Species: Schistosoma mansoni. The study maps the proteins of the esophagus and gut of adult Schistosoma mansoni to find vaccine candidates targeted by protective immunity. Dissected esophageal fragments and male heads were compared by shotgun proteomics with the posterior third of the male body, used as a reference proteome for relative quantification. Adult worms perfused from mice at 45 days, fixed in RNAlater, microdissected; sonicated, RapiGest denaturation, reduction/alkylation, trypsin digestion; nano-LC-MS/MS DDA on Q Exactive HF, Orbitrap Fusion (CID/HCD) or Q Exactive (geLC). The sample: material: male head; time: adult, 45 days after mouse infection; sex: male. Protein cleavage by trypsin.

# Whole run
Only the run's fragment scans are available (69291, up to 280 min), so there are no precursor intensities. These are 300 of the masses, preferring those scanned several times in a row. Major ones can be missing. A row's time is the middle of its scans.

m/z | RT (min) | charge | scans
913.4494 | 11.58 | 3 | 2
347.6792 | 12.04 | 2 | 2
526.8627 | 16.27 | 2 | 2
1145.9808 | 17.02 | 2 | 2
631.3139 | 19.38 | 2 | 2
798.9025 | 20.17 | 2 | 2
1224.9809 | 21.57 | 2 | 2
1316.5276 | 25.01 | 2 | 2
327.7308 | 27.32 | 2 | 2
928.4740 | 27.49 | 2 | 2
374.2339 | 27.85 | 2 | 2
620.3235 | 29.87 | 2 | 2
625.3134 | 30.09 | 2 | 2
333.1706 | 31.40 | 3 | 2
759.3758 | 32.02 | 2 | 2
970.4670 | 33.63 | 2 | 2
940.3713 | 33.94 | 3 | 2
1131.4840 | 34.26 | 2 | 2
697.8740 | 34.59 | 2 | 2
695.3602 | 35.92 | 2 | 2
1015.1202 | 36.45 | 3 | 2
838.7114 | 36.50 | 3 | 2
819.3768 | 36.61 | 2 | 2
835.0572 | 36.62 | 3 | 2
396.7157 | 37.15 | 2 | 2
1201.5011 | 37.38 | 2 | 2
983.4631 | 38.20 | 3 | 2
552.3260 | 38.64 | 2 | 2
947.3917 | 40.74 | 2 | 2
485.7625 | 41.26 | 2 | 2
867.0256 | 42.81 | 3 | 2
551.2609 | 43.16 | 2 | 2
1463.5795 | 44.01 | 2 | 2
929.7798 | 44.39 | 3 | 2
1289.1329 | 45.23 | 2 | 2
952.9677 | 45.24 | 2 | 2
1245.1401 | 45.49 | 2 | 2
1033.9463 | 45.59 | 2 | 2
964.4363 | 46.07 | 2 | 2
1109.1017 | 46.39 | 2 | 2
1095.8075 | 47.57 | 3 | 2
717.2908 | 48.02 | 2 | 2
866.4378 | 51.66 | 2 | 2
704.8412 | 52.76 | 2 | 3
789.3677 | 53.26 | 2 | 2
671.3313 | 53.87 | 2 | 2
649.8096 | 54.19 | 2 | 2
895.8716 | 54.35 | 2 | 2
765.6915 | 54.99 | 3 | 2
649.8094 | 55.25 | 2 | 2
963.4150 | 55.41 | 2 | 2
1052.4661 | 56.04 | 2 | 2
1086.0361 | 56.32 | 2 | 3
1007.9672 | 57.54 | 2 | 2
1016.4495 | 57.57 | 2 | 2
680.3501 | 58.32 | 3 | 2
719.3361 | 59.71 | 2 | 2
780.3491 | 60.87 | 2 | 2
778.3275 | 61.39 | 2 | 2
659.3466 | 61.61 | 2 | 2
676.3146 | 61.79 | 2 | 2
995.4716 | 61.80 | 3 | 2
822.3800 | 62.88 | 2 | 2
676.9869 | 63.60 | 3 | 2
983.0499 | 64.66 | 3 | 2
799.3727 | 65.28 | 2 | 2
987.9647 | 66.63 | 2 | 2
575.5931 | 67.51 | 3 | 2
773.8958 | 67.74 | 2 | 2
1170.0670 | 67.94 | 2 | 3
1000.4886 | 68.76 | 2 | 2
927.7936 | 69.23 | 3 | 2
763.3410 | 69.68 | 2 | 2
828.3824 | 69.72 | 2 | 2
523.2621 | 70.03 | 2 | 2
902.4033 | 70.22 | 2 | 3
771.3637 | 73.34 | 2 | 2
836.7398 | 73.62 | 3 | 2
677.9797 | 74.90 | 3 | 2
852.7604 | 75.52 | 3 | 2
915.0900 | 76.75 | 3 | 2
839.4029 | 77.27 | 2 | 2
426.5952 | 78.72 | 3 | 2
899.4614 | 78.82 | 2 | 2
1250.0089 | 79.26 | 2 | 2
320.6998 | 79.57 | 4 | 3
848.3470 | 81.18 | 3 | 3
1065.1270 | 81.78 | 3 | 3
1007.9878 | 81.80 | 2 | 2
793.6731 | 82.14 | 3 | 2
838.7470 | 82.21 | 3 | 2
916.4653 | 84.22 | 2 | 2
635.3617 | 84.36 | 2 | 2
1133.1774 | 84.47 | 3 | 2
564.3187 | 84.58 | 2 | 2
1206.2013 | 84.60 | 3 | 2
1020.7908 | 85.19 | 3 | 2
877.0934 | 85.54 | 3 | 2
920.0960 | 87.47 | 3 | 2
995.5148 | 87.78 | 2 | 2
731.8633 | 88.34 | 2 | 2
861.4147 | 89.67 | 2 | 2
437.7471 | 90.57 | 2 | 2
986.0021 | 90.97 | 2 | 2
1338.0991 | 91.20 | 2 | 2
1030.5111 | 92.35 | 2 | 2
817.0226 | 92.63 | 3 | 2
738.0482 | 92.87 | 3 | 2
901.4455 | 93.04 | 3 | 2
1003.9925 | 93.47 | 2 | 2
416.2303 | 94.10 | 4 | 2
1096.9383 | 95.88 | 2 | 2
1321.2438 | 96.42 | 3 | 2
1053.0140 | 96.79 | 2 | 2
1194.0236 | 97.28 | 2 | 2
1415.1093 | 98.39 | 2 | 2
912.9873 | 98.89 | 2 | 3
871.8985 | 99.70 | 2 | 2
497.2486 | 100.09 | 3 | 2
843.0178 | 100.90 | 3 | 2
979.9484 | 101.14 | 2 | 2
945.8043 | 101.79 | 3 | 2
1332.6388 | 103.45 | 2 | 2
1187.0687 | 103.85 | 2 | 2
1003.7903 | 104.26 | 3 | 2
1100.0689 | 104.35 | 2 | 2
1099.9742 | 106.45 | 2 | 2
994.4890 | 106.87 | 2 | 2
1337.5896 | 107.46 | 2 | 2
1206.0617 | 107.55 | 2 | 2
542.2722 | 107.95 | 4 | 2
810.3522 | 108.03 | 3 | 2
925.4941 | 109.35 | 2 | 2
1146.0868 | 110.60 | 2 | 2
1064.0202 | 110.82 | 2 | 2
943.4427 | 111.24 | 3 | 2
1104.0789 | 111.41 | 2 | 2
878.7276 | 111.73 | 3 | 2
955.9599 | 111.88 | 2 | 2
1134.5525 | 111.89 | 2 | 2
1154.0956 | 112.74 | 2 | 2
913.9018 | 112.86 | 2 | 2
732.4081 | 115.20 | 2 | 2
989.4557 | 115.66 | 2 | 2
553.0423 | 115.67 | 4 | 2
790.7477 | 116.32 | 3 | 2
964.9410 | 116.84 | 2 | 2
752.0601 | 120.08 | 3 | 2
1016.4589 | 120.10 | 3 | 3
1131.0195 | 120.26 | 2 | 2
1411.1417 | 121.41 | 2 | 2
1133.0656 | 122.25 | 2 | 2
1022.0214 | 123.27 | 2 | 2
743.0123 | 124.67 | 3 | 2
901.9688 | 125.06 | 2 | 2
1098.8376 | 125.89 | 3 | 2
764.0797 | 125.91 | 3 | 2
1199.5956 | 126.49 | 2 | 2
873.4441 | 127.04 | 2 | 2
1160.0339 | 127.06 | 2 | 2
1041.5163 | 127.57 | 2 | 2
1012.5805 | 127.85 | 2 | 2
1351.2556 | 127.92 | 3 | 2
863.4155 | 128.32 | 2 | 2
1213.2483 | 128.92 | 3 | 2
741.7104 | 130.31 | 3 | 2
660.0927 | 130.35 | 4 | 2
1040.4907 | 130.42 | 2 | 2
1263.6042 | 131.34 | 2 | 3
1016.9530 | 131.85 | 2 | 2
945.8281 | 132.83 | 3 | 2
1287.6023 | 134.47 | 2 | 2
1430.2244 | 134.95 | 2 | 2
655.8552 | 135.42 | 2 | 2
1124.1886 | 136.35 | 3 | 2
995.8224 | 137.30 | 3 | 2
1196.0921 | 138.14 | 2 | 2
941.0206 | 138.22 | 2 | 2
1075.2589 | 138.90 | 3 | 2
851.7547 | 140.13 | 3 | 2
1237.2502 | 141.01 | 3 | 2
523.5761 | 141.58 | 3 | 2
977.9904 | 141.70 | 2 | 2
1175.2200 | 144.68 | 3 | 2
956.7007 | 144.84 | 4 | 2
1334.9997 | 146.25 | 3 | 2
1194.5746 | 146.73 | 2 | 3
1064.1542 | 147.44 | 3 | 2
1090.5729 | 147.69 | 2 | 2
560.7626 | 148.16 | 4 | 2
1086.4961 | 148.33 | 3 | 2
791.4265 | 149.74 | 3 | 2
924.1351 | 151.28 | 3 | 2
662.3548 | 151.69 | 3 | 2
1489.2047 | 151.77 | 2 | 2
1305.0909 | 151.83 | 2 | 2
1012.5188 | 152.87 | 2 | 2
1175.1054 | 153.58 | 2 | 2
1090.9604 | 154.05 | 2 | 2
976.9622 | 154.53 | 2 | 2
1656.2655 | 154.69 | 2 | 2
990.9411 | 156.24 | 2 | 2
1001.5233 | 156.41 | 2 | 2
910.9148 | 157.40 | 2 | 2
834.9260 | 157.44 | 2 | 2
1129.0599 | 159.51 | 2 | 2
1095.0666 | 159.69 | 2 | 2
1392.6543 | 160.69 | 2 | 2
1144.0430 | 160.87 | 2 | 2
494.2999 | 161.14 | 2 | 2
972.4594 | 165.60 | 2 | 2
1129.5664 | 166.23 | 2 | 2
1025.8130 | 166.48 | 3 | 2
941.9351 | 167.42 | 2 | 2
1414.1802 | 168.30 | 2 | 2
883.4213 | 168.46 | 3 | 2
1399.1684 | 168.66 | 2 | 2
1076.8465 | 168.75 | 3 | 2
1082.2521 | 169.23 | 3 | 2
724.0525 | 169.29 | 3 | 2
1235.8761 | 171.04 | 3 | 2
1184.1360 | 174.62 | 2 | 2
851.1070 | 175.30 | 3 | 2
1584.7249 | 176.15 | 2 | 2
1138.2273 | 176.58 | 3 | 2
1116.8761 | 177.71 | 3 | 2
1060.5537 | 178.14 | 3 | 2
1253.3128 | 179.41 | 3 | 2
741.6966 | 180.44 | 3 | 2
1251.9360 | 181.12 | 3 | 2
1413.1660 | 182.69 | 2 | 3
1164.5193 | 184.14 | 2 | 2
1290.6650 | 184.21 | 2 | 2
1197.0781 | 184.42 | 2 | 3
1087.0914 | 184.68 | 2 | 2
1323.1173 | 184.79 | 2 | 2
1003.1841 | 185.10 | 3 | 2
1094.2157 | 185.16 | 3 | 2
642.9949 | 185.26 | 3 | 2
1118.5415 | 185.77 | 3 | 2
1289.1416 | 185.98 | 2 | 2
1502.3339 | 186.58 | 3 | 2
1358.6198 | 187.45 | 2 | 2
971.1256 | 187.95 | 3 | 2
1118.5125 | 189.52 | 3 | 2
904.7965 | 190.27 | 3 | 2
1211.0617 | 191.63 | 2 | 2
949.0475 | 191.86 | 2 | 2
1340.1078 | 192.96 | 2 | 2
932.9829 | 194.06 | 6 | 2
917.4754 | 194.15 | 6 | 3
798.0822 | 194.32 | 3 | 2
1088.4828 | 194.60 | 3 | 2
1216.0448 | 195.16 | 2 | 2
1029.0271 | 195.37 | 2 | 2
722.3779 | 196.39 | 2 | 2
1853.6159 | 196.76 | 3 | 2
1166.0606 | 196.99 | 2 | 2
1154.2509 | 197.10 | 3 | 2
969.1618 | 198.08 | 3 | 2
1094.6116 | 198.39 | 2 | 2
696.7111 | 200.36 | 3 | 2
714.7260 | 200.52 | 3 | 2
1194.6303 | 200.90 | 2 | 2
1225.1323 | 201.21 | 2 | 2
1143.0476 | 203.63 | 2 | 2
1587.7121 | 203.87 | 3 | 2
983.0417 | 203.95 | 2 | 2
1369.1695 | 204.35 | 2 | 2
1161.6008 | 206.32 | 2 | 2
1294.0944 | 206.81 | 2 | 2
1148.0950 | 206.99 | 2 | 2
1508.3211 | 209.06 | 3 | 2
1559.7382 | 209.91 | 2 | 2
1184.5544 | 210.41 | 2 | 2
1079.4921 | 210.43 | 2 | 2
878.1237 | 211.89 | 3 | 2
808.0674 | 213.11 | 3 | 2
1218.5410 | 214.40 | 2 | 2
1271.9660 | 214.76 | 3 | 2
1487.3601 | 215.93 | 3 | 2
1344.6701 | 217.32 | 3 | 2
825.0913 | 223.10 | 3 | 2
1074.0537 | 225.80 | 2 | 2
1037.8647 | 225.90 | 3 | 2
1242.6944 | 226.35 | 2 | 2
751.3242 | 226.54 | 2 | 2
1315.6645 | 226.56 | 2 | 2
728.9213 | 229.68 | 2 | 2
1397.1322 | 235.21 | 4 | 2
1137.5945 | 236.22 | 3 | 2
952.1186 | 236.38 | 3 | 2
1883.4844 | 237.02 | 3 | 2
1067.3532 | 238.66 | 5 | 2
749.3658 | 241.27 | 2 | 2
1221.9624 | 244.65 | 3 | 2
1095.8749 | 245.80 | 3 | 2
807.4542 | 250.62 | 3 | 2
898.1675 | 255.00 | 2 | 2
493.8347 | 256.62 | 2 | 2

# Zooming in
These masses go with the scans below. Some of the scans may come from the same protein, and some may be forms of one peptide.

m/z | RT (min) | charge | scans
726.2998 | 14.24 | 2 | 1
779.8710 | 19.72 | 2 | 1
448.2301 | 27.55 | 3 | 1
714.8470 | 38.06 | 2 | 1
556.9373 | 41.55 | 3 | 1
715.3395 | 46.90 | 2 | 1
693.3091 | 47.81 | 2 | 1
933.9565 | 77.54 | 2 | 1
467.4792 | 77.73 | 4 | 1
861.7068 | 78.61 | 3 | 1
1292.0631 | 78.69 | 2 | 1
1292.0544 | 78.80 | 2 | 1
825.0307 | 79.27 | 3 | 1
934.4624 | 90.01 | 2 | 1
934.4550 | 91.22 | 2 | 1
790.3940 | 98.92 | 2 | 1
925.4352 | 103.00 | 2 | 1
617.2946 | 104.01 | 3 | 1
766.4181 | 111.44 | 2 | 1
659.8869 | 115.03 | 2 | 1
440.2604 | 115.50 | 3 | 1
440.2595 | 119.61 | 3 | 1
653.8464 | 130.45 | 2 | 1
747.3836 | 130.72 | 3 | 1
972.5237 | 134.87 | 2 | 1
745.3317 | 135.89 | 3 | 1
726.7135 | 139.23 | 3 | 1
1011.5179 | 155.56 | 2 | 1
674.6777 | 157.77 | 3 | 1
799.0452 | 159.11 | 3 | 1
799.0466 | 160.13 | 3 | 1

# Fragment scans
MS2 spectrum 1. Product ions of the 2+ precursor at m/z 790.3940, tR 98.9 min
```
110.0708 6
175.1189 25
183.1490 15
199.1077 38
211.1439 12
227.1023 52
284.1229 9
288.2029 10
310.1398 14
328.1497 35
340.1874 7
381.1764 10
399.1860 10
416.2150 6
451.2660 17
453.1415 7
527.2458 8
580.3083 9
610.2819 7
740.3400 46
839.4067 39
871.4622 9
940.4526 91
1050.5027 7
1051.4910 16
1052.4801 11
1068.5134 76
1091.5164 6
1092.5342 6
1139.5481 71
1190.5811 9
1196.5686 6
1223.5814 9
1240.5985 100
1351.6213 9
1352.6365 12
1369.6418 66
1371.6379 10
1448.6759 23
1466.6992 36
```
Annotation:
ion	m/z
y(1)+	175.1189
a(2)+	183.1490
int(PE-CO)	199.1077
b(2)+	211.1439
int(PE)	227.1023
y(2)+	288.2029
int(PET-H2O)	310.1398
int(PET)	328.1497
b(3)+	340.1874
int(PETA)	399.1860
y(3)+	451.2660
int(C[Carbamidomethyl]EY)	453.1415
int(PETAQ)	527.2458
y(4)+	580.3083
y(5)+	740.3400
y(6)+	839.4067
y(7)+	940.4526
y(8)-H2O+	1050.5027
y(8)-NH3+	1051.4910
y(8)+	1068.5134
y(9)+	1139.5481
y(10)-NH3+	1223.5814
y(10)+	1240.5985
y(11)-H2O+	1351.6213
y(11)-H2O+ isotope	1352.6365
y(11)+	1369.6418
y(12)-H2O+	1448.6759
y(12)+	1466.6992
Putative peptide: IPETAQTVC[Carbamidomethyl]EYIR (0.99)
Protein: DUF3800 domain-containing protein (G4LX23)

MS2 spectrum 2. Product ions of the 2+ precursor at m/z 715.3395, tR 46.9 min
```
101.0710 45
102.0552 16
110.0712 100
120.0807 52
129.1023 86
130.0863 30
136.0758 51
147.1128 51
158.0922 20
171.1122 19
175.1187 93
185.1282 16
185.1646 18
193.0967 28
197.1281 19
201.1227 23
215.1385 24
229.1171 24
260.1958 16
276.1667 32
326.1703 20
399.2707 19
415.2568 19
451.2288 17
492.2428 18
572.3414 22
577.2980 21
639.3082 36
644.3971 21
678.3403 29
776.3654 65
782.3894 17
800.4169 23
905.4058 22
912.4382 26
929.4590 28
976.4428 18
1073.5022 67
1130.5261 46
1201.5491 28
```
Annotation:
ion	m/z
E immonium	102.0552
H immonium	110.0712
F immonium	120.0807
y(1)-NH3+	158.0922
y(1)+	175.1187
a(2)+	201.1227
b(2)+	229.1171
y(2)+	276.1667
y(4)+	492.2428
y(5)+	639.3082
y(6)+	776.3654
y(7)+	905.4058
y(8)+	976.4428
y(9)+	1073.5022
y(10)+	1130.5261
y(11)+	1201.5491
Putative peptide: IN[Deamidated]AGPAEHFSETR (0.95)
Protein: DUF3800 domain-containing protein (G4LX23)

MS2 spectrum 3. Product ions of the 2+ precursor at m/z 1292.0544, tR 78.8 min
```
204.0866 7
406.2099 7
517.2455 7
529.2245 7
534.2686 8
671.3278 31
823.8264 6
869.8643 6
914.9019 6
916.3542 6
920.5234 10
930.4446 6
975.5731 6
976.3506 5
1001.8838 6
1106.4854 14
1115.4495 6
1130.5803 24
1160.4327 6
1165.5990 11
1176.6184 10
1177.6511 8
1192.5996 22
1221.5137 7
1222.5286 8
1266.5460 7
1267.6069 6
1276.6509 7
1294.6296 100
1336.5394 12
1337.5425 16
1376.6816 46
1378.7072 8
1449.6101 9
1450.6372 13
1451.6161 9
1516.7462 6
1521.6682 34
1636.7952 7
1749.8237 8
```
Annotation:
ion	m/z
y(3)+	406.2099
y(4)-NH3+	517.2455
b(6)-H2O+	529.2245
y(4)+	534.2686
y(5)+	671.3278
y(8)+	1106.4854
y(9)+	1221.5137
y(10)+	1336.5394
y(10)+ isotope	1337.5425
y(11)+	1449.6101
Putative peptide: STAGTEDSSGGIAIDDC[Carbamidomethyl]QFHQC[Carbamidomethyl]VK (0.90)
Protein: MHD domain-containing protein (A0A5K4FE49)

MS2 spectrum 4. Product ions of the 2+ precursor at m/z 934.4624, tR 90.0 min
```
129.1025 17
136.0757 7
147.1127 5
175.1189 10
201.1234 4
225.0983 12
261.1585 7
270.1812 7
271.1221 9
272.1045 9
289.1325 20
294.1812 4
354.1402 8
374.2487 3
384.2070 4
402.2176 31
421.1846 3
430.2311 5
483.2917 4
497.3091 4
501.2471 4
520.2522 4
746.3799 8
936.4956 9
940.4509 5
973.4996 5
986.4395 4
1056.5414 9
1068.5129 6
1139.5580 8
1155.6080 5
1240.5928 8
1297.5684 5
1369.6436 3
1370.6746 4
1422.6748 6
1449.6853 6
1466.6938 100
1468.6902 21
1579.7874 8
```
Against scan 1, this peptide measures about 288.14 Da heavier. Recurring here: scan 1's y(1)+, y(7)+, y(8)+, y(9)+, y(10)+, y(11)+ and y(12)+.
Annotation:
ion	m/z
Y immonium	136.0757
y(1)+	175.1189
int(TV)	201.1234
b(2)-H2O+	271.1221
b(2)-NH3+	272.1045
b(2)+	289.1325
b(3)-H2O+	384.2070
b(3)+	402.2176
y(7)+	940.4509
y(8)+	1068.5129
y(9)+	1139.5580
y(10)+	1240.5928
y(11)+	1369.6436
y(12)+	1466.6938
y(13)+	1579.7874
Putative peptide: C[Carbamidomethyl]KIPETAQTVC[Carbamidomethyl]EYIR (0.90)
Protein: DUF3800 domain-containing protein (G4LX23)

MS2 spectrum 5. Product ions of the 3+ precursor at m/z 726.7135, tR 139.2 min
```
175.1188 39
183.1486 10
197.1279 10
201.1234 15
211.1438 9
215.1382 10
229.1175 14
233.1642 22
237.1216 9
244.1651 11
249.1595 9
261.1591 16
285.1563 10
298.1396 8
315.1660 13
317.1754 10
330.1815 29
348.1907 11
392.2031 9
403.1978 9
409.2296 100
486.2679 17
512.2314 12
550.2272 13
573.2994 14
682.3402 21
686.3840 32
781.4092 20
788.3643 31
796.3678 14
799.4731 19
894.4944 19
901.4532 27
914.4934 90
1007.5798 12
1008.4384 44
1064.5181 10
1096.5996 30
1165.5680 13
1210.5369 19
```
Annotation:
ion	m/z
y(1)+	175.1188
int(TI-H2O)	197.1279
int(SL)	201.1234
int(TI)	215.1382
int(ID)	229.1175
y(3)-NH3+	392.2031
y(3)+	409.2296
b(4)+	486.2679
b(5)+	573.2994
b(6)+	686.3840
y(6)+	788.3643
b(7)+	799.4731
y(7)+	901.4532
b(8)+	914.4934
y(8)+	1064.5181
b(10)-H2O+	1096.5996
y(9)+	1165.5680
Putative peptide: RTIDSLLDVTYLTYDPHR (0.99)
Protein: DUF3800 domain-containing protein (G4LX23)

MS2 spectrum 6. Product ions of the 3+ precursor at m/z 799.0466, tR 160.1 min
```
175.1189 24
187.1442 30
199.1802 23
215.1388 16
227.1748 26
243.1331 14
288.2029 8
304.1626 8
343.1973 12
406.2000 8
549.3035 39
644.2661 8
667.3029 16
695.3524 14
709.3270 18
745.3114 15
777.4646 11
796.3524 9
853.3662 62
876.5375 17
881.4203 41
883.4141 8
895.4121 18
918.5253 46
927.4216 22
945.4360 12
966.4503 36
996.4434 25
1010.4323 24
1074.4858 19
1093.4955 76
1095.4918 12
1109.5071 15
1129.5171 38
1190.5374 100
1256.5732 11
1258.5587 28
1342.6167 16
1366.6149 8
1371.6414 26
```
Annotation:
ion	m/z
y(1)+	175.1189
b(5)+	644.2661
y(5)+	695.3524
b(6)+	745.3114
y(7)+	881.4203
b(8)-H2O+	927.4216
b(8)+	945.4360
y(8)+	996.4434
b(9)-H2O+	1074.4858
y(9)+	1093.4955
y(10)+	1190.5374
Putative peptide: FETEHTISFIPPDGEFELMR (0.90)
Protein: MHD domain-containing protein (A0A5K4FE49)

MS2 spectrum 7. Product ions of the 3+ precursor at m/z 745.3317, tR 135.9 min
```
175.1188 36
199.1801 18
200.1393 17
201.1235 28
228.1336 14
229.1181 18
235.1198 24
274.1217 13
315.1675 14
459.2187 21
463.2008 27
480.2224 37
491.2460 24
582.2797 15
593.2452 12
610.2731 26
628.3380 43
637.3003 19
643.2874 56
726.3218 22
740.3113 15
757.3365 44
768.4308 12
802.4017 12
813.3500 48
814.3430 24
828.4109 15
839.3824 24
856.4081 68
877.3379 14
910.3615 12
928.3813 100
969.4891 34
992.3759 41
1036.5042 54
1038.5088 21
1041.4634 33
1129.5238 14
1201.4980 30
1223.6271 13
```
Annotation:
ion	m/z
y(1)+	175.1188
int(ID-CO)	201.1235
int(ID)	229.1181
int(PH)	235.1198
int(LC[Carbamidomethyl])	274.1217
b(4)+	463.2008
y(4)+	480.2224
a(5)+	582.2797
b(5)-NH3+	593.2452
b(5)+	610.2731
y(5)+	643.2874
y(6)-CH4SO+	726.3218
b(6)-NH3+	740.3113
b(6)+	757.3365
y(7)-CH4SO+	813.3500
a(7)+	828.4109
b(7)-NH3+	839.3824
b(7)+	856.4081
y(7)+	877.3379
y(8)-CH4SO+	928.3813
b(8)+	969.4891
y(8)+	992.3759
y(9)-CH4SO+	1041.4634
b(9)+	1129.5238
y(10)-CH4SO+	1201.4980
Putative peptide: NNPHFFVLC[Carbamidomethyl]IDSM[Oxidation]YSSMR (0.99)
Protein: DUF3800 domain-containing protein (G4LX23)

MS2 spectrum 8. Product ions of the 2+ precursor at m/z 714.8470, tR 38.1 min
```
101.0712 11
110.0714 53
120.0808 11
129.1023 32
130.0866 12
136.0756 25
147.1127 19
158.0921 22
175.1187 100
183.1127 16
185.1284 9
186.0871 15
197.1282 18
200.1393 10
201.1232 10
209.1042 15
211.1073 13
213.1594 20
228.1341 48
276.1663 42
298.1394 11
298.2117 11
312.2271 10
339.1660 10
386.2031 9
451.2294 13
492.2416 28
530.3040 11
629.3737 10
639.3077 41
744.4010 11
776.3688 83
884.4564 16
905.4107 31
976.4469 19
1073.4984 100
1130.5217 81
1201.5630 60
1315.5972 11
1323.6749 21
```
Compared with scan 2, this peptide measures about 0.99 Da lighter. Shared peaks include that scan's y(4)+, y(5)+, y(6)+, y(7)+, y(8)+, y(9)+, y(10)+ and y(11)+. Shifted by that mass: scan 2's b(2)+ to 228.1341.
Annotation:
ion	m/z
H immonium	110.0714
F immonium	120.0808
y(1)-NH3+	158.0921
y(1)+	175.1187
int(NA)	186.0871
a(2)+	200.1393
b(2)-NH3+	211.1073
b(2)+	228.1341
y(2)+	276.1663
int(PAE)	298.1394
b(4)-NH3+	339.1660
y(4)+	492.2416
y(5)+	639.3077
y(6)+	776.3688
y(7)+	905.4107
y(8)+	976.4469
y(9)+	1073.4984
y(10)+	1130.5217
y(11)+	1201.5630
y(12)+	1315.5972
Putative peptide: INAGPAEHFSETR (0.99)
Protein: DUF3800 domain-containing protein (G4LX23)

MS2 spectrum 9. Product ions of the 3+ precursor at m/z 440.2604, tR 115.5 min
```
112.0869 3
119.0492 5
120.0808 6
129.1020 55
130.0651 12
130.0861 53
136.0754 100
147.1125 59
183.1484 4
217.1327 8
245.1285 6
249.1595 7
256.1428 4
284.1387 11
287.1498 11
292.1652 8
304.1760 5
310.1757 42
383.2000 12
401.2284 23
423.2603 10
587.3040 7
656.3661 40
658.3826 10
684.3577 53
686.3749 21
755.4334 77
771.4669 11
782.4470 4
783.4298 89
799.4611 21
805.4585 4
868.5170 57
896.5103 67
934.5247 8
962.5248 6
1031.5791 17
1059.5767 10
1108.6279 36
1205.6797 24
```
Annotation:
ion	m/z
R-NH3 immonium	112.0869
F immonium	120.0808
y(1)-H2O+	129.1020
y(1)-NH3+	130.0861
Y immonium	136.0754
y(1)+	147.1125
a(2)+	183.1484
int(PF-CO)	217.1327
int(PF)	245.1285
int(PW-CO)	256.1428
int(PW)	284.1387
y(2)-H2O+	292.1652
int(FR)	304.1760
y(2)+	310.1757
int(PFR)	401.2284
y(3)+	423.2603
int(FRPW)	587.3040
int(PFRPW)	684.3577
int(PFRPWV)	783.4298
y(6)+	805.4585
a(7)+	868.5170
b(7)+	896.5103
y(8)+	1108.6279
y(9)+	1205.6797
Putative peptide: IPFRPWVLYK (0.99)
Protein: DUF3800 domain-containing protein (G4LX23)

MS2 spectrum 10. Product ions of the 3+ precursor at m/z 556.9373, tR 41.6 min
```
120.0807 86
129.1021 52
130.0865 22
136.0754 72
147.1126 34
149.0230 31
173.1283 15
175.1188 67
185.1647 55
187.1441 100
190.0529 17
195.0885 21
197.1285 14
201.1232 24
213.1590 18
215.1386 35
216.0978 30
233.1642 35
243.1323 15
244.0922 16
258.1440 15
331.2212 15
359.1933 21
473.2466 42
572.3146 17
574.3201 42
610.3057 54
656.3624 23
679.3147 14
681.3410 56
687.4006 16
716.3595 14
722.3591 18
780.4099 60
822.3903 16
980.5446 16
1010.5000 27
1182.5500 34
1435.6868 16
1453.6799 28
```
Annotation:
ion	m/z
Y immonium	136.0754
y(1)+	175.1188
b(2)+	216.0978
y(2)+	331.2212
y(5)-NH3+	679.3147
y(8)+	1010.5000
y(10)+	1182.5500
y(13)-H2O+	1435.6868
Putative peptide: SQGTLGN[Deamidated]NSIYSDRR (0.60) or SQGTLGNN[Deamidated]SIYSDRR (0.10)
Positional isomers that this scan does not fully resolve.
Protein: DUF3800 domain-containing protein (G4LX23), if the peptide is right

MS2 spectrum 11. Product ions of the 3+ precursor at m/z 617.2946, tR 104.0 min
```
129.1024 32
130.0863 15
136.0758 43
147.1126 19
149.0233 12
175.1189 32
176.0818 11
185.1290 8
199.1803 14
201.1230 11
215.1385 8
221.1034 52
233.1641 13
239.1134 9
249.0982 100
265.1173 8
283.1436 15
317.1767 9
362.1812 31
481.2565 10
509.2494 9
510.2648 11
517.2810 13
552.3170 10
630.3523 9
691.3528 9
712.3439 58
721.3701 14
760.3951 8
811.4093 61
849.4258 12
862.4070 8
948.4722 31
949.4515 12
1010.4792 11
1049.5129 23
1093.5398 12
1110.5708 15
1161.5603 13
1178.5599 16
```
Annotation:
ion	m/z
Y immonium	136.0758
y(1)+	175.1189
int(TI)	215.1385
a(2)+	221.1034
int(TH)	239.1134
b(2)+	249.0982
b(3)+	362.1812
a(4)+	481.2565
b(4)+	509.2494
y(4)+	552.3170
y(5)+	712.3439
y(6)+	811.4093
y(7)+	948.4722
y(8)+	1049.5129
y(9)+	1178.5599
Putative peptide: [Gln->pyro-Glu]-QHLFYETHVC[Carbamidomethyl]TIYR (0.99)
Protein: DUF3800 domain-containing protein (G4LX23)

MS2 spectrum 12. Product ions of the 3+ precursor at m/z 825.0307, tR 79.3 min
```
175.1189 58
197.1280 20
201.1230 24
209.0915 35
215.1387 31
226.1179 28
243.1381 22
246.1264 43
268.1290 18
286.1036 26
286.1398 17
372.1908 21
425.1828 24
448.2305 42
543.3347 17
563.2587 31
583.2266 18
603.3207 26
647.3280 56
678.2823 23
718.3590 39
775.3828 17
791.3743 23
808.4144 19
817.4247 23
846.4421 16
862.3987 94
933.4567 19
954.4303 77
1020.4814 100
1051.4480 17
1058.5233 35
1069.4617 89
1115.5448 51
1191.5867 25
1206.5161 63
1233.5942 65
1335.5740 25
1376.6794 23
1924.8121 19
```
Annotation:
ion	m/z
y(1)+	175.1189
b(2)-NH3+	226.1179
b(4)++	243.1381
b(3)+	372.1908
y(3)+	448.2305
y(4)+	563.2587
y(5)+	678.2823
y(6)+	791.3743
y(7)+	954.4303
y(16)++	1051.4480
y(8)+	1069.4617
y(9)+	1206.5161
y(10)+	1335.5740
y(15)-CH4SO+	1924.8121
Putative peptide: NKEIM[Oxidation]SYQQEHDYIDDC[Carbamidomethyl]LR (0.99)
Protein: DUF3800 domain-containing protein (G4LX23)

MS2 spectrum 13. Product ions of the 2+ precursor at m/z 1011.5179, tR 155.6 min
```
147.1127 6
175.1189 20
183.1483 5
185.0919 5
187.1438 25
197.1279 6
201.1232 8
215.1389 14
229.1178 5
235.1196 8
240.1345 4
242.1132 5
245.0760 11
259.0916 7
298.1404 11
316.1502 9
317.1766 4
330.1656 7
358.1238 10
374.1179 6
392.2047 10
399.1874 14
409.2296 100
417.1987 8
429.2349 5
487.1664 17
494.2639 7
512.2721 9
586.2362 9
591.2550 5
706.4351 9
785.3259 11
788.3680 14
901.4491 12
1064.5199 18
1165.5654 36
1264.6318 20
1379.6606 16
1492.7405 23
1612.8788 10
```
Against scan 5, the neutral mass is about 156.10 Da lighter. The peaks in common include scan 5's y(1)+, y(3)+, y(6)+, y(7)+, y(8)+ and y(9)+. Shifted by that mass: scan 5's b(4)+ to 330.1656 (b(3)+ here), b(5)+ to 417.1987 (b(4)+ here).
Annotation:
ion	m/z
y(1)+	175.1189
a(2)+	187.1438
b(2)-H2O+	197.1279
int(SL)	201.1232
b(2)+	215.1389
int(ID)	229.1178
int(PH)	235.1196
int(IDS-H2O)	298.1404
int(IDS)	316.1502
b(3)+	330.1656
y(3)-NH3+	392.2047
b(4)-H2O+	399.1874
y(3)+	409.2296
b(4)+	417.1987
int(IDSL)	429.2349
b(5)-H2O+	512.2721
y(6)+	788.3680
y(7)+	901.4491
y(8)+	1064.5199
y(9)+	1165.5654
y(10)+	1264.6318
y(11)+	1379.6606
y(12)+	1492.7405
Putative peptide: TIDSLLDVTYLTYDPHR (0.90)
Protein: DUF3800 domain-containing protein (G4LX23)

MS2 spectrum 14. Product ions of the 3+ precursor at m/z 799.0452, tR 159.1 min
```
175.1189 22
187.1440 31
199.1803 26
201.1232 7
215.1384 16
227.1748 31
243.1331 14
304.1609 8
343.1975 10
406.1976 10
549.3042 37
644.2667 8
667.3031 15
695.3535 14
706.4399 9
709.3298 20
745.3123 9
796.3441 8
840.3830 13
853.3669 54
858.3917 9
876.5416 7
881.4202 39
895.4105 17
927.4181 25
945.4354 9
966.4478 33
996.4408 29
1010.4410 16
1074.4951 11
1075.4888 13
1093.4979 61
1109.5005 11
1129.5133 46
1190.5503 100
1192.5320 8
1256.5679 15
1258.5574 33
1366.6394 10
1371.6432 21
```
The same precursor as scan 6. Shared peaks include scan 6's b(6)+, b(8)+, y(1)+, y(5)+, y(7)+, y(8)+, y(9)+ and y(10)+.
Annotation:
ion	m/z
y(1)+	175.1189
int(TI-CO)	187.1440
int(IS)	201.1232
int(TI)	215.1384
int(EL)	243.1331
b(5)+	644.2667
y(5)+	695.3535
b(6)+	745.3123
b(7)-H2O+	840.3830
b(7)+	858.3917
y(7)+	881.4202
b(8)-H2O+	927.4181
b(8)+	945.4354
y(8)+	996.4408
b(9)-H2O+	1074.4951
y(9)-H2O+	1075.4888
y(9)+	1093.4979
y(10)+	1190.5503
Putative peptide: FETEHTISFIPPDGEFELMR (0.99)
Protein: MHD domain-containing protein (A0A5K4FE49)

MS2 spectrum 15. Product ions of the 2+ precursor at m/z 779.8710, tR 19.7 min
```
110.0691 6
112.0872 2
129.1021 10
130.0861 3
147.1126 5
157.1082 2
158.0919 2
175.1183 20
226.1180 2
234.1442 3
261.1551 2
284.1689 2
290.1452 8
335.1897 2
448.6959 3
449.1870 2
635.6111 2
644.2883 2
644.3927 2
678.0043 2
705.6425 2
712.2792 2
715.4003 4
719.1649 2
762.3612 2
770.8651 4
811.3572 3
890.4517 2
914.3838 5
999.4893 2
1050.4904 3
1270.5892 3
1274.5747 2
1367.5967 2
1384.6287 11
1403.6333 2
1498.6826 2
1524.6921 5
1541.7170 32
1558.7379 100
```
Annotation:
ion	m/z
H immonium	110.0691
R-NH3 immonium	112.0872
y(1)-H2O+	157.1082
y(1)-NH3+	158.0919
y(1)+	175.1183
y(2)+	290.1452
b(8)-H2O++	448.6959
b(8)-NH3++	449.1870
prec-H2O++	770.8651
y(8)+	890.4517
b(8)+	914.3838
y(9)+	1050.4904
y(11)+	1274.5747
b(12)-NH3+	1367.5967
b(12)+	1384.6287
prec+	1558.7379
Putative peptide: RQSHC[Carbamidomethyl]TGSLLEDR (0.99)
Protein: DUF3800 domain-containing protein (G4LX23)

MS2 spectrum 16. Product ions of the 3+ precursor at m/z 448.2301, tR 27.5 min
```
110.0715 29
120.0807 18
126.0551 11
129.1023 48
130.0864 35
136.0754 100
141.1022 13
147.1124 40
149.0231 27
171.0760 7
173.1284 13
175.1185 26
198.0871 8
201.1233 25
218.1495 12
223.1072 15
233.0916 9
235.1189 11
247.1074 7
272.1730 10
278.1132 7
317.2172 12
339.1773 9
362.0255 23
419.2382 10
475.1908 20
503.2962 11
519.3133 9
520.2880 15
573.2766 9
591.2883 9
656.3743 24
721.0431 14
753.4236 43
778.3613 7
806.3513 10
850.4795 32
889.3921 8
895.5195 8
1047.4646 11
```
Annotation:
ion	m/z
H immonium	110.0715
y(1)-H2O+	129.1023
y(1)-NH3+	130.0864
Y immonium	136.0754
y(1)+	147.1124
b(2)-H2O+	198.0871
y(4)-NH3++	201.1233
int(PH)	235.1189
int(YN)	278.1132
b(4)-H2O+	475.1908
y(5)+	519.3133
int(PPHTAS)	591.2883
y(6)+	656.3743
y(7)+	753.4236
b(7)-H2O+	806.3513
y(8)+	850.4795
Putative peptide: QSYNPPHTASIK (0.90)
Protein: DUF3800 domain-containing protein (G4LX23)

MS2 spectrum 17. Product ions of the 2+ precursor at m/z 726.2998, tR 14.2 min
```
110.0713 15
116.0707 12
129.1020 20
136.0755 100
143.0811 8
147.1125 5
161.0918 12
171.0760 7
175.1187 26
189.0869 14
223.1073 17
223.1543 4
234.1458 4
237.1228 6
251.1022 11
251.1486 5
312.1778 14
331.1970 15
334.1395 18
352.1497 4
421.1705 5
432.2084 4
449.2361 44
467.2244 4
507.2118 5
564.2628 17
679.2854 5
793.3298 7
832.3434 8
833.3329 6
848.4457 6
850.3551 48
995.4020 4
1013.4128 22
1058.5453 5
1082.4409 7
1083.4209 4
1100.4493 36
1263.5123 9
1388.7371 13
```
Annotation:
ion	m/z
H immonium	110.0713
Y immonium	136.0755
a(2)+	161.0918
b(2)-H2O+	171.0760
y(1)+	175.1187
b(2)+	189.0869
int(YS-CO)	223.1073
int(YS)	251.1022
y(2)+	312.1778
b(3)-H2O+	334.1395
b(3)+	352.1497
b(4)-H2O+	421.1705
y(3)-NH3+	432.2084
y(3)+	449.2361
y(8)++	507.2118
y(4)+	564.2628
y(5)+	679.2854
y(6)+	793.3298
y(7)-H2O+	832.3434
y(7)-NH3+	833.3329
y(7)+	850.3551
y(8)-H2O+	995.4020
y(8)+	1013.4128
y(9)-H2O+	1082.4409
y(9)-NH3+	1083.4209
y(9)+	1100.4493
y(10)+	1263.5123
Putative peptide: STYSYGNDDHHR (0.99)
Protein: DUF3800 domain-containing protein (G4LX23)

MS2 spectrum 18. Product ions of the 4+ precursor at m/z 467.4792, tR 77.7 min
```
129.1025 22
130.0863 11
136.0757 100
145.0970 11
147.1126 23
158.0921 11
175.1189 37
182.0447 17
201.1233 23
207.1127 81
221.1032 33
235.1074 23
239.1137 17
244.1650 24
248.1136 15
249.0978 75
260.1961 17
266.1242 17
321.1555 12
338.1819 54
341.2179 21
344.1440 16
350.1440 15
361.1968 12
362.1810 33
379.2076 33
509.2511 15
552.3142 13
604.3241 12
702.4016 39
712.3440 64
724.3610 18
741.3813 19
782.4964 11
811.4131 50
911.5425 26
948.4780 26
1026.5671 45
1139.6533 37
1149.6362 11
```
Compared with scan 11, this peptide measures about 17.03 Da heavier. The peaks in common include that scan's y(1)+, y(4)+, y(5)+, y(6)+ and y(7)+. Moved by the same mass: that scan's b(2)+ to 266.1242, b(3)+ to 379.2076.
Annotation:
ion	m/z
Y immonium	136.0757
y(1)-NH3+	158.0921
y(1)+	175.1189
int(TH-H2O)	221.1032
int(TH)	239.1137
b(2)-H2O+	248.1136
b(2)-NH3+	249.0978
b(2)+	266.1242
y(2)-NH3+	321.1555
y(2)+	338.1819
b(3)-H2O+	361.1968
b(3)-NH3+	362.1810
b(3)+	379.2076
b(4)-NH3+	509.2511
y(4)+	552.3142
y(5)+	712.3440
y(6)+	811.4131
y(7)+	948.4780
Putative peptide: QHLFYETHVC[Carbamidomethyl]TIYR (0.99)
Protein: DUF3800 domain-containing protein (G4LX23)

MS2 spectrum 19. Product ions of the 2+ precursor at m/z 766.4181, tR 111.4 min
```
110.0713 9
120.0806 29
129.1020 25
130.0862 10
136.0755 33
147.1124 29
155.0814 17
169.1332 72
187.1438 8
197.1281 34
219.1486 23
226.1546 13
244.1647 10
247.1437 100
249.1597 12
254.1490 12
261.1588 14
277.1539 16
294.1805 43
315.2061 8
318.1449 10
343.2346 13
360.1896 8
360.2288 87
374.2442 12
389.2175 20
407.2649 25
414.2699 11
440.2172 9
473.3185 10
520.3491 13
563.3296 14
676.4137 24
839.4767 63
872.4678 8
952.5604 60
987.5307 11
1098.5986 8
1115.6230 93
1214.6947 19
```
Annotation:
ion	m/z
y(1)-H2O+	129.1020
y(1)-NH3+	130.0862
Y immonium	136.0755
y(1)+	147.1124
y(2)-H2O+	226.1546
y(2)+	244.1647
int(GPV)	254.1490
b(3)+	318.1449
int(PVY)	360.1896
int(YLY)	440.2172
y(4)+	563.3296
y(5)+	676.4137
y(6)+	839.4767
y(7)+	952.5604
y(8)-NH3+	1098.5986
y(8)+	1115.6230
y(9)+	1214.6947
Putative peptide: YGPVYLYLYRPK (0.99)
Protein: DUF3800 domain-containing protein (G4LX23)

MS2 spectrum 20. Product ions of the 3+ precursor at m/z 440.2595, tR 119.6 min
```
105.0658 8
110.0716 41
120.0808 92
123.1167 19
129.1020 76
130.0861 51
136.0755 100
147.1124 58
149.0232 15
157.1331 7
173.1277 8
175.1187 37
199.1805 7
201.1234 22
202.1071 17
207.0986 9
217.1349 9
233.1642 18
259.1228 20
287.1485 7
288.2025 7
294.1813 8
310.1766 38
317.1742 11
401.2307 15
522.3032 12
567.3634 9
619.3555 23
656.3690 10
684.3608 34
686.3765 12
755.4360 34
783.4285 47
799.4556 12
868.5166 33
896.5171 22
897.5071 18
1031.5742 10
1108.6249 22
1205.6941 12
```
The same precursor as scan 9, but 4 min later. Recurring here: that scan's b(7)+, y(1)+, y(2)+, y(8)+ and y(9)+.
Annotation:
ion	m/z
F immonium	120.0808
y(1)-H2O+	129.1020
y(1)-NH3+	130.0861
Y immonium	136.0755
y(1)+	147.1124
y(2)+	310.1766
int(PFR)	401.2307
int(PFRPW)	684.3608
int(PFRPWV)	783.4285
a(7)+	868.5166
b(7)+	896.5171
y(8)+	1108.6249
y(9)+	1205.6941
Putative peptide: IPFRPWVLYK (0.99)
Protein: DUF3800 domain-containing protein (G4LX23)

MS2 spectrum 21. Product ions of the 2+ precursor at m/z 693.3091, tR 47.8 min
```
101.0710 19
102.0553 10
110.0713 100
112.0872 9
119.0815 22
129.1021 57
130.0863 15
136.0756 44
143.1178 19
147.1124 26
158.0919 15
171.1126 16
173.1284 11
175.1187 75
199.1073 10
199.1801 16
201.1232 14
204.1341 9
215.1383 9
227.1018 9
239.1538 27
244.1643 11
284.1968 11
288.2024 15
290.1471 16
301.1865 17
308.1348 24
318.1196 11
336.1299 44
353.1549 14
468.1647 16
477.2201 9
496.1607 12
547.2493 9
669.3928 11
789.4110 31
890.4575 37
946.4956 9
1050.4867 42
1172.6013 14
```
Compared with scan 15, this peptide measures about 173.12 Da lighter. The peaks in common include scan 15's y(1)+, y(2)+, y(8)+ and y(9)+.
Annotation:
ion	m/z
Q immonium	101.0710
E immonium	102.0553
H immonium	110.0713
R-NH3 immonium	112.0872
y(1)-NH3+	158.0919
int(SL-CO)	173.1284
y(1)+	175.1187
int(SL)	201.1232
y(2)+	290.1471
a(3)+	308.1348
b(3)-H2O+	318.1196
b(3)+	336.1299
a(4)+	468.1647
b(4)+	496.1607
y(7)+	789.4110
y(8)+	890.4575
y(9)+	1050.4867
Putative peptide: [Gln->pyro-Glu]-QSHC[Carbamidomethyl]TGSLLEDR (0.90)
Protein: DUF3800 domain-containing protein (G4LX23)

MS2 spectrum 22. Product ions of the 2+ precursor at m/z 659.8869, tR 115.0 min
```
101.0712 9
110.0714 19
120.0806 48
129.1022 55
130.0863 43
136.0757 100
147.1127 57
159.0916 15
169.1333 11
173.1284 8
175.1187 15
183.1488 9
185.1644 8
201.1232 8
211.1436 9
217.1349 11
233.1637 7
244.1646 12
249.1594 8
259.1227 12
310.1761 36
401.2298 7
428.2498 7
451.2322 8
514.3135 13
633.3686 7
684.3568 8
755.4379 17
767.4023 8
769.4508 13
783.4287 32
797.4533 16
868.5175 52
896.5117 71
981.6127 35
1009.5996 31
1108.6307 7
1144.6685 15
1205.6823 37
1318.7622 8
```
Same neutral mass as scan 9, in a different charge state and at about the same time. Recurring here: scan 9's b(7)+, y(1)+, y(2)+, y(8)+ and y(9)+.
Annotation:
ion	m/z
F immonium	120.0806
y(1)-H2O+	129.1022
y(1)-NH3+	130.0863
Y immonium	136.0757
y(1)+	147.1127
W immonium	159.0916
a(2)+	183.1488
b(2)+	211.1436
y(2)+	310.1761
int(PFR)	401.2298
b(4)+	514.3135
int(PFRPW)	684.3568
a(6)+	769.4508
int(PFRPWV)	783.4287
b(6)+	797.4533
a(7)+	868.5175
b(7)+	896.5117
b(8)+	1009.5996
y(8)+	1108.6307
y(9)+	1205.6823
prec+	1318.7622
Putative peptide: IPFRPWVLYK (0.99)
Protein: DUF3800 domain-containing protein (G4LX23)

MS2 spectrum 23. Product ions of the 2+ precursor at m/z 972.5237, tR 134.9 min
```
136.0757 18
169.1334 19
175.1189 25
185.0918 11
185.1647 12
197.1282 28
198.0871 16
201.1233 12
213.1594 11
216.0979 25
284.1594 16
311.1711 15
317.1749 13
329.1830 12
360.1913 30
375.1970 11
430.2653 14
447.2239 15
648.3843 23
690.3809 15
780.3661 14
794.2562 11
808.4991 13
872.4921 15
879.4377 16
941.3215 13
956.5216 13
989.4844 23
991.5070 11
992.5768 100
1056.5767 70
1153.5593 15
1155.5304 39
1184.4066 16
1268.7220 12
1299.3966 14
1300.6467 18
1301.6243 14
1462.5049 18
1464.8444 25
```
Annotation:
ion	m/z
Y immonium	136.0757
b(2)-H2O+	198.0871
b(2)+	216.0979
int(SPV)	284.1594
b(3)-H2O+	311.1711
b(3)+	329.1830
int(PVY)	360.1913
y(4)+	430.2653
int(SPVY)	447.2239
y(8)-CH4SO+	808.4991
y(8)+	872.4921
y(10)-CH4SO+	992.5768
y(10)+	1056.5767
y(12)-CH4SO+	1268.7220
y(14)-CH4SO+	1464.8444
Putative peptide: NTISPVYIPSPVM[Oxidation]VSPVK (0.90)
Protein: DUF3800 domain-containing protein (G4LX23)

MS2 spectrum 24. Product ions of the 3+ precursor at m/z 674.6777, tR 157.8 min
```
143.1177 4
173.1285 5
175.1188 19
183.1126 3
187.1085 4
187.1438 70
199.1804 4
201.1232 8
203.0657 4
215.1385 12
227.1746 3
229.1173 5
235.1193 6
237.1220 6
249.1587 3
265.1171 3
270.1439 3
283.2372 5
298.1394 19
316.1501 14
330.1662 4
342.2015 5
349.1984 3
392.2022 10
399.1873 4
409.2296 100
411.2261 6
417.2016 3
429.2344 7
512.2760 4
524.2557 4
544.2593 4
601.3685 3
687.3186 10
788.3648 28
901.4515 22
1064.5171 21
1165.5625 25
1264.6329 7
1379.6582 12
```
Same neutral mass as scan 13, in a different charge state, but 2 min later. Shared peaks include scan 13's y(1)+, y(3)+, y(6)+, y(7)+, y(8)+, y(9)+, y(10)+ and y(11)+.
Annotation:
ion	m/z
int(SL-CO)	173.1285
y(1)+	175.1188
int(SL-H2O)	183.1126
a(2)+	187.1438
int(LL-CO)	199.1804
int(SL)	201.1232
int(DS)	203.0657
b(2)+	215.1385
int(LL)	227.1746
int(ID)	229.1173
int(PH)	235.1193
int(TY-CO)	237.1220
int(TY)	265.1171
int(IDS-H2O)	298.1394
int(IDS)	316.1501
b(3)+	330.1662
int(LLD)	342.2015
y(3)-NH3+	392.2022
b(4)-H2O+	399.1873
y(3)+	409.2296
b(4)+	417.2016
int(IDSL)	429.2344
b(5)-H2O+	512.2760
y(4)+	524.2557
y(5)+	687.3186
y(6)+	788.3648
y(7)+	901.4515
y(8)+	1064.5171
y(9)+	1165.5625
y(10)+	1264.6329
y(11)+	1379.6582
Putative peptide: TIDSLLDVTYLTYDPHR (0.99)
Protein: DUF3800 domain-containing protein (G4LX23)

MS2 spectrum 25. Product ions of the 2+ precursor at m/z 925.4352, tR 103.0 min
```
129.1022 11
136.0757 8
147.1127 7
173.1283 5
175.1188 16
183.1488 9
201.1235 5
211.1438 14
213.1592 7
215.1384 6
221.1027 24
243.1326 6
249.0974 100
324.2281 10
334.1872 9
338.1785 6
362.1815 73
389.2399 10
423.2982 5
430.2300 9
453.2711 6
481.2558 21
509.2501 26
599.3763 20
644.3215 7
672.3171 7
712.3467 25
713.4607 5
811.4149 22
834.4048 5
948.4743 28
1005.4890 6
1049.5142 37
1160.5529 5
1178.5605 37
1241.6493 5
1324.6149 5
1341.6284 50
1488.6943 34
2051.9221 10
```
Same neutral mass as scan 11, in a different charge state. Recurring here: scan 11's b(3)+, b(4)+, y(1)+, y(5)+, y(6)+, y(7)+, y(8)+ and y(9)+.
Annotation:
ion	m/z
Y immonium	136.0757
y(1)+	175.1188
int(TI)	215.1384
a(2)+	221.1027
b(2)+	249.0974
a(3)+	334.1872
y(2)+	338.1785
b(3)+	362.1815
a(4)+	481.2558
b(4)+	509.2501
a(5)+	644.3215
b(5)+	672.3171
y(5)+	712.3467
y(6)+	811.4149
y(7)+	948.4743
y(8)+	1049.5142
y(9)-H2O+	1160.5529
y(9)+	1178.5605
y(10)-NH3+	1324.6149
y(10)+	1341.6284
y(11)+	1488.6943
Putative peptide: [Gln->pyro-Glu]-QHLFYETHVC[Carbamidomethyl]TIYR (0.99)
Protein: DUF3800 domain-containing protein (G4LX23)

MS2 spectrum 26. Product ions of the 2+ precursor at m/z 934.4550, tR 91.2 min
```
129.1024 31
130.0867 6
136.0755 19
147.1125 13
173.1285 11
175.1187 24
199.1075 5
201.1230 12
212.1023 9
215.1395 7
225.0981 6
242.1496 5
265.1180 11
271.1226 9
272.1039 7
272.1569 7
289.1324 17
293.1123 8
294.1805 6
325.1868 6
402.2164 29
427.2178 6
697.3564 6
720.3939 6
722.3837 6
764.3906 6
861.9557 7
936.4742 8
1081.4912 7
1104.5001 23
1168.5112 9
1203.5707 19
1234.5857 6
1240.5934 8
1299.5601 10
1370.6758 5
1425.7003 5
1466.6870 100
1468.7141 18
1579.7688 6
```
Same precursor as scan 4. The peaks in common include that scan's b(2)+, b(3)+, y(1)+, y(10)+, y(12)+ and y(13)+.
Annotation:
ion	m/z
Y immonium	136.0755
int(TV-CO)	173.1285
y(1)+	175.1187
int(TV)	201.1230
int(EY-CO)	265.1180
b(2)-H2O+	271.1226
b(2)-NH3+	272.1039
b(2)+	289.1324
int(EY)	293.1123
b(3)+	402.2164
y(10)+	1240.5934
y(12)+	1466.6870
y(13)+	1579.7688
Putative peptide: C[Carbamidomethyl]KIPETAQTVC[Carbamidomethyl]EYIR (0.90)
Protein: DUF3800 domain-containing protein (G4LX23)

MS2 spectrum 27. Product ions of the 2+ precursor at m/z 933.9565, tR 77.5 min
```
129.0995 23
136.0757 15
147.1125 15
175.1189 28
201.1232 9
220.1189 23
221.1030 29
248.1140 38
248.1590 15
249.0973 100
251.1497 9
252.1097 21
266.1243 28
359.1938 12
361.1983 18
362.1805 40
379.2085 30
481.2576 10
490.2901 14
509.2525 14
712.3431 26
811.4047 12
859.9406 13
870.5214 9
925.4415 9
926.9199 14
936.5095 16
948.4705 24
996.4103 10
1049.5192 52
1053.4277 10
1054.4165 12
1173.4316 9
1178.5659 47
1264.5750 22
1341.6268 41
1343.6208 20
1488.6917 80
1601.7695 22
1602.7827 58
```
Same neutral mass as scan 18, in a different charge state and at about the same time. Recurring here: that scan's b(2)+, b(3)+, y(1)+, y(5)+, y(6)+ and y(7)+.
Annotation:
ion	m/z
Y immonium	136.0757
y(1)+	175.1189
b(2)-H2O+	248.1140
b(2)-NH3+	249.0973
int(HL)	251.1497
b(2)+	266.1243
b(3)-H2O+	361.1983
b(3)-NH3+	362.1805
b(3)+	379.2085
b(4)-NH3+	509.2525
y(5)+	712.3431
y(6)+	811.4047
prec-NH3++	925.4415
y(7)+	948.4705
y(8)+	1049.5192
y(9)+	1178.5659
y(10)+	1341.6268
y(11)+	1488.6917
y(12)+	1601.7695
Putative peptide: QHLFYETHVC[Carbamidomethyl]TIYR (0.90)
Protein: DUF3800 domain-containing protein (G4LX23)

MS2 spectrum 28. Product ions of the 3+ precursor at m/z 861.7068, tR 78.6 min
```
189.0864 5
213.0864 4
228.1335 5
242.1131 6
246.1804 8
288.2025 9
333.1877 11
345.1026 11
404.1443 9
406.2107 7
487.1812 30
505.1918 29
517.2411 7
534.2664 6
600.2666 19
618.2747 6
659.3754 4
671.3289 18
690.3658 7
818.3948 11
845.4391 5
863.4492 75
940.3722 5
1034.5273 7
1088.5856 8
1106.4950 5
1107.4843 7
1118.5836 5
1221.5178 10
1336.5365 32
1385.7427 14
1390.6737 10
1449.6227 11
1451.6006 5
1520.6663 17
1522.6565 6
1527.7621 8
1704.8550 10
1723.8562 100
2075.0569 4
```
The same neutral mass as scan 3, in a different charge state and at about the same time. The peaks in common include scan 3's y(3)+, y(4)+, y(5)+, y(9)+, y(10)+ and y(11)+.
Annotation:
ion	m/z
b(2)+	189.0864
int(GGI)	228.1335
b(3)-H2O+	242.1131
y(2)+	246.1804
y(3)+	406.2107
y(4)-NH3+	517.2411
y(4)+	534.2664
y(5)+	671.3289
y(6)+	818.3948
y(9)+	1221.5178
y(10)+	1336.5365
y(11)+	1449.6227
y(12)+	1520.6663
Putative peptide: STAGTEDSSGGIAIDDC[Carbamidomethyl]QFHQC[Carbamidomethyl]VK (0.90)
Protein: MHD domain-containing protein (A0A5K4FE49)

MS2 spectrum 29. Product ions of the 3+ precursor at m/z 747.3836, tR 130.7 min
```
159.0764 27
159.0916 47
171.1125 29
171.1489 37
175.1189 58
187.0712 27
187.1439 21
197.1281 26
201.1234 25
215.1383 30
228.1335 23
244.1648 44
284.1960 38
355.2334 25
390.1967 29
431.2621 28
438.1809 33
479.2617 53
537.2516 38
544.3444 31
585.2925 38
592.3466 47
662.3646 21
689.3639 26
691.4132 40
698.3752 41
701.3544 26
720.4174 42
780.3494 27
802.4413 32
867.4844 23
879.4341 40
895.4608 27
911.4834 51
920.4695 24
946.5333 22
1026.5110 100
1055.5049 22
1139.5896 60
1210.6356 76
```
Annotation:
ion	m/z
a(2)+	215.1383
y(3)+	438.1809
b(4)+	479.2617
y(4)+	537.2516
b(5)+	592.3466
y(8)+	920.4695
y(19)-NH3++	1055.5049
Putative peptide: IEVHIPTPMNTSGVQVVC[Carbamidomethyl]MK (0.90)
Protein: MHD domain-containing protein (A0A5K4FE49)

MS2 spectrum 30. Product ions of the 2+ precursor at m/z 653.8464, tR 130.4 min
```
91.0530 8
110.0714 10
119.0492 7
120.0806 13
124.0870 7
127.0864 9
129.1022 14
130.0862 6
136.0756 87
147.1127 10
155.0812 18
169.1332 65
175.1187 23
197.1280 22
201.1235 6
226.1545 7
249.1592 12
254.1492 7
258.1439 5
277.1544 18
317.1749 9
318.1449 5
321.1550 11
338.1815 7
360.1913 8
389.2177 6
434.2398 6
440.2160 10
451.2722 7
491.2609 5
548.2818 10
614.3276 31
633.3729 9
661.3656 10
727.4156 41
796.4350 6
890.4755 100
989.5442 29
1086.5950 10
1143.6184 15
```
Against scan 19, this peptide measures about 225.14 Da lighter. The peaks in common include scan 19's b(3)+. Shifted by that mass: scan 19's y(4)+ to 338.1815 (y(2)+ here), y(6)+ to 614.3276 (y(4)+ here), y(7)+ to 727.4156 (y(5)+ here), y(8)+ to 890.4755 (y(6)+ here), y(9)+ to 989.5442 (y(7)+ here).
Annotation:
ion	m/z
int(GP-CO)	127.0864
Y immonium	136.0756
int(GP)	155.0812
int(PV-CO)	169.1332
y(1)+	175.1187
int(PV)	197.1280
int(YL-CO)	249.1592
int(GPV)	254.1492
int(YL)	277.1544
b(3)+	318.1449
y(2)-NH3+	321.1550
y(2)+	338.1815
int(PVY)	360.1913
y(3)-NH3+	434.2398
int(YLY)	440.2160
y(4)+	614.3276
y(5)+	727.4156
y(6)+	890.4755
y(7)+	989.5442
y(8)+	1086.5950
y(9)+	1143.6184
Putative peptide: YGPVYLYLYR (0.99)
Protein: DUF3800 domain-containing protein (G4LX23)

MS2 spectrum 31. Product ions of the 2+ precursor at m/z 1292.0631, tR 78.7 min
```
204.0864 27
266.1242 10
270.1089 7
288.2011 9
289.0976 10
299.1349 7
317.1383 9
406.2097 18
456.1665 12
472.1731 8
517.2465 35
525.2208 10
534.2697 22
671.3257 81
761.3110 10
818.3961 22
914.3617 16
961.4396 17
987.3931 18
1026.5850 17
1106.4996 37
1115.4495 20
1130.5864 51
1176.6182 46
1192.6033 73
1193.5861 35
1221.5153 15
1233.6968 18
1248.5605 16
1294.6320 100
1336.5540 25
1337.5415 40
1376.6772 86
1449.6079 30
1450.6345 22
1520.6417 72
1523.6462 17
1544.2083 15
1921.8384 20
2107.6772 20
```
Same neutral mass as scan 28, in a different charge state and at about the same time. Shared peaks include scan 28's y(3)+, y(4)+, y(5)+, y(6)+, y(9)+, y(10)+, y(11)+ and y(12)+.
Annotation:
ion	m/z
b(4)-H2O+	299.1349
y(3)+	406.2097
y(4)-NH3+	517.2465
int(HQC[Carbamidomethyl]V)	525.2208
y(4)+	534.2697
y(5)+	671.3257
y(6)+	818.3961
y(17)++	961.4396
y(8)+	1106.4996
y(9)+	1221.5153
y(23)++	1248.5605
y(10)+	1336.5540
y(11)+	1449.6079
y(12)+	1520.6417
y(17)+	1921.8384
Putative peptide: STAGTEDSSGGIAIDDC[Carbamidomethyl]QFHQC[Carbamidomethyl]VK (0.90)
Protein: MHD domain-containing protein (A0A5K4FE49)

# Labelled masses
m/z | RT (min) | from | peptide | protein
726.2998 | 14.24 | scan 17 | STYSYGNDDHHR | DUF3800 domain-containing protein (G4LX23)
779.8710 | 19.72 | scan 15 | RQSHC[Carbamidomethyl]TGSLLEDR | DUF3800 domain-containing protein (G4LX23)
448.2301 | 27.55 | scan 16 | QSYNPPHTASIK | DUF3800 domain-containing protein (G4LX23)
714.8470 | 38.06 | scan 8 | INAGPAEHFSETR | DUF3800 domain-containing protein (G4LX23)
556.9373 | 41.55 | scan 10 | SQGTLGN[Deamidated]NSIYSDRR (uncertain) | DUF3800 domain-containing protein (G4LX23), if the peptide is right
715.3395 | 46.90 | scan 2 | IN[Deamidated]AGPAEHFSETR | DUF3800 domain-containing protein (G4LX23)
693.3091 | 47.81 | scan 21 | [Gln->pyro-Glu]-QSHC[Carbamidomethyl]TGSLLEDR | DUF3800 domain-containing protein (G4LX23)
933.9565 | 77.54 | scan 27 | QHLFYETHVC[Carbamidomethyl]TIYR | DUF3800 domain-containing protein (G4LX23)
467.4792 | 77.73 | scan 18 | QHLFYETHVC[Carbamidomethyl]TIYR | DUF3800 domain-containing protein (G4LX23)
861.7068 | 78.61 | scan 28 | STAGTEDSSGGIAIDDC[Carbamidomethyl]QFHQC[Carbamidomethyl]VK | MHD domain-containing protein (A0A5K4FE49)
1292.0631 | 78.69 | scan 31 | STAGTEDSSGGIAIDDC[Carbamidomethyl]QFHQC[Carbamidomethyl]VK | MHD domain-containing protein (A0A5K4FE49)
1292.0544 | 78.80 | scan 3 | STAGTEDSSGGIAIDDC[Carbamidomethyl]QFHQC[Carbamidomethyl]VK | MHD domain-containing protein (A0A5K4FE49)
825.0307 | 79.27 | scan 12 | NKEIM[Oxidation]SYQQEHDYIDDC[Carbamidomethyl]LR | DUF3800 domain-containing protein (G4LX23)
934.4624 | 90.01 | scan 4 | C[Carbamidomethyl]KIPETAQTVC[Carbamidomethyl]EYIR | DUF3800 domain-containing protein (G4LX23)
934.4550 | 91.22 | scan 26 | C[Carbamidomethyl]KIPETAQTVC[Carbamidomethyl]EYIR | DUF3800 domain-containing protein (G4LX23)
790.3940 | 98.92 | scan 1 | IPETAQTVC[Carbamidomethyl]EYIR | DUF3800 domain-containing protein (G4LX23)
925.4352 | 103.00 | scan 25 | [Gln->pyro-Glu]-QHLFYETHVC[Carbamidomethyl]TIYR | DUF3800 domain-containing protein (G4LX23)
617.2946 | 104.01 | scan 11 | [Gln->pyro-Glu]-QHLFYETHVC[Carbamidomethyl]TIYR | DUF3800 domain-containing protein (G4LX23)
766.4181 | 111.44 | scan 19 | YGPVYLYLYRPK | DUF3800 domain-containing protein (G4LX23)
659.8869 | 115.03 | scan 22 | IPFRPWVLYK | DUF3800 domain-containing protein (G4LX23)
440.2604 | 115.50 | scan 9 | IPFRPWVLYK | DUF3800 domain-containing protein (G4LX23)
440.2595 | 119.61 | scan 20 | IPFRPWVLYK | DUF3800 domain-containing protein (G4LX23)
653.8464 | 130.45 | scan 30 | YGPVYLYLYR | DUF3800 domain-containing protein (G4LX23)
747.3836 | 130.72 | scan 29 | IEVHIPTPMNTSGVQVVC[Carbamidomethyl]MK | MHD domain-containing protein (A0A5K4FE49)
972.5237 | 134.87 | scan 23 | NTISPVYIPSPVM[Oxidation]VSPVK | DUF3800 domain-containing protein (G4LX23)
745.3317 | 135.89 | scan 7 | NNPHFFVLC[Carbamidomethyl]IDSM[Oxidation]YSSMR | DUF3800 domain-containing protein (G4LX23)
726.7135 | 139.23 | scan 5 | RTIDSLLDVTYLTYDPHR | DUF3800 domain-containing protein (G4LX23)
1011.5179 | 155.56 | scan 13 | TIDSLLDVTYLTYDPHR | DUF3800 domain-containing protein (G4LX23)
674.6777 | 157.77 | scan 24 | TIDSLLDVTYLTYDPHR | DUF3800 domain-containing protein (G4LX23)
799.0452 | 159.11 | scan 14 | FETEHTISFIPPDGEFELMR | MHD domain-containing protein (A0A5K4FE49)
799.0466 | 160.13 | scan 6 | FETEHTISFIPPDGEFELMR | MHD domain-containing protein (A0A5K4FE49)

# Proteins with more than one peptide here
- Scans 1, 2, 4, 5, 7, 8, 9, 11, 12, 13, 15, 16, 17, 18, 19, 20, 21, 22, 23, 24, 25, 26, 27 and 30: 16 peptides of DUF3800 domain-containing protein (G4LX23). These scans cover residues 3-21, 27-53, 65-77, 89-98, 108-125, 132-146, 201-230, 232-249, 256-267 and 283-294 of its 300 residues. Scan 10 may belong here too.
- Scans 3, 6, 14, 28, 29 and 31: 3 peptides of MHD domain-containing protein (A0A5K4FE49). These scans cover residues 138-161, 165-184 and 228-247 of its 344 residues.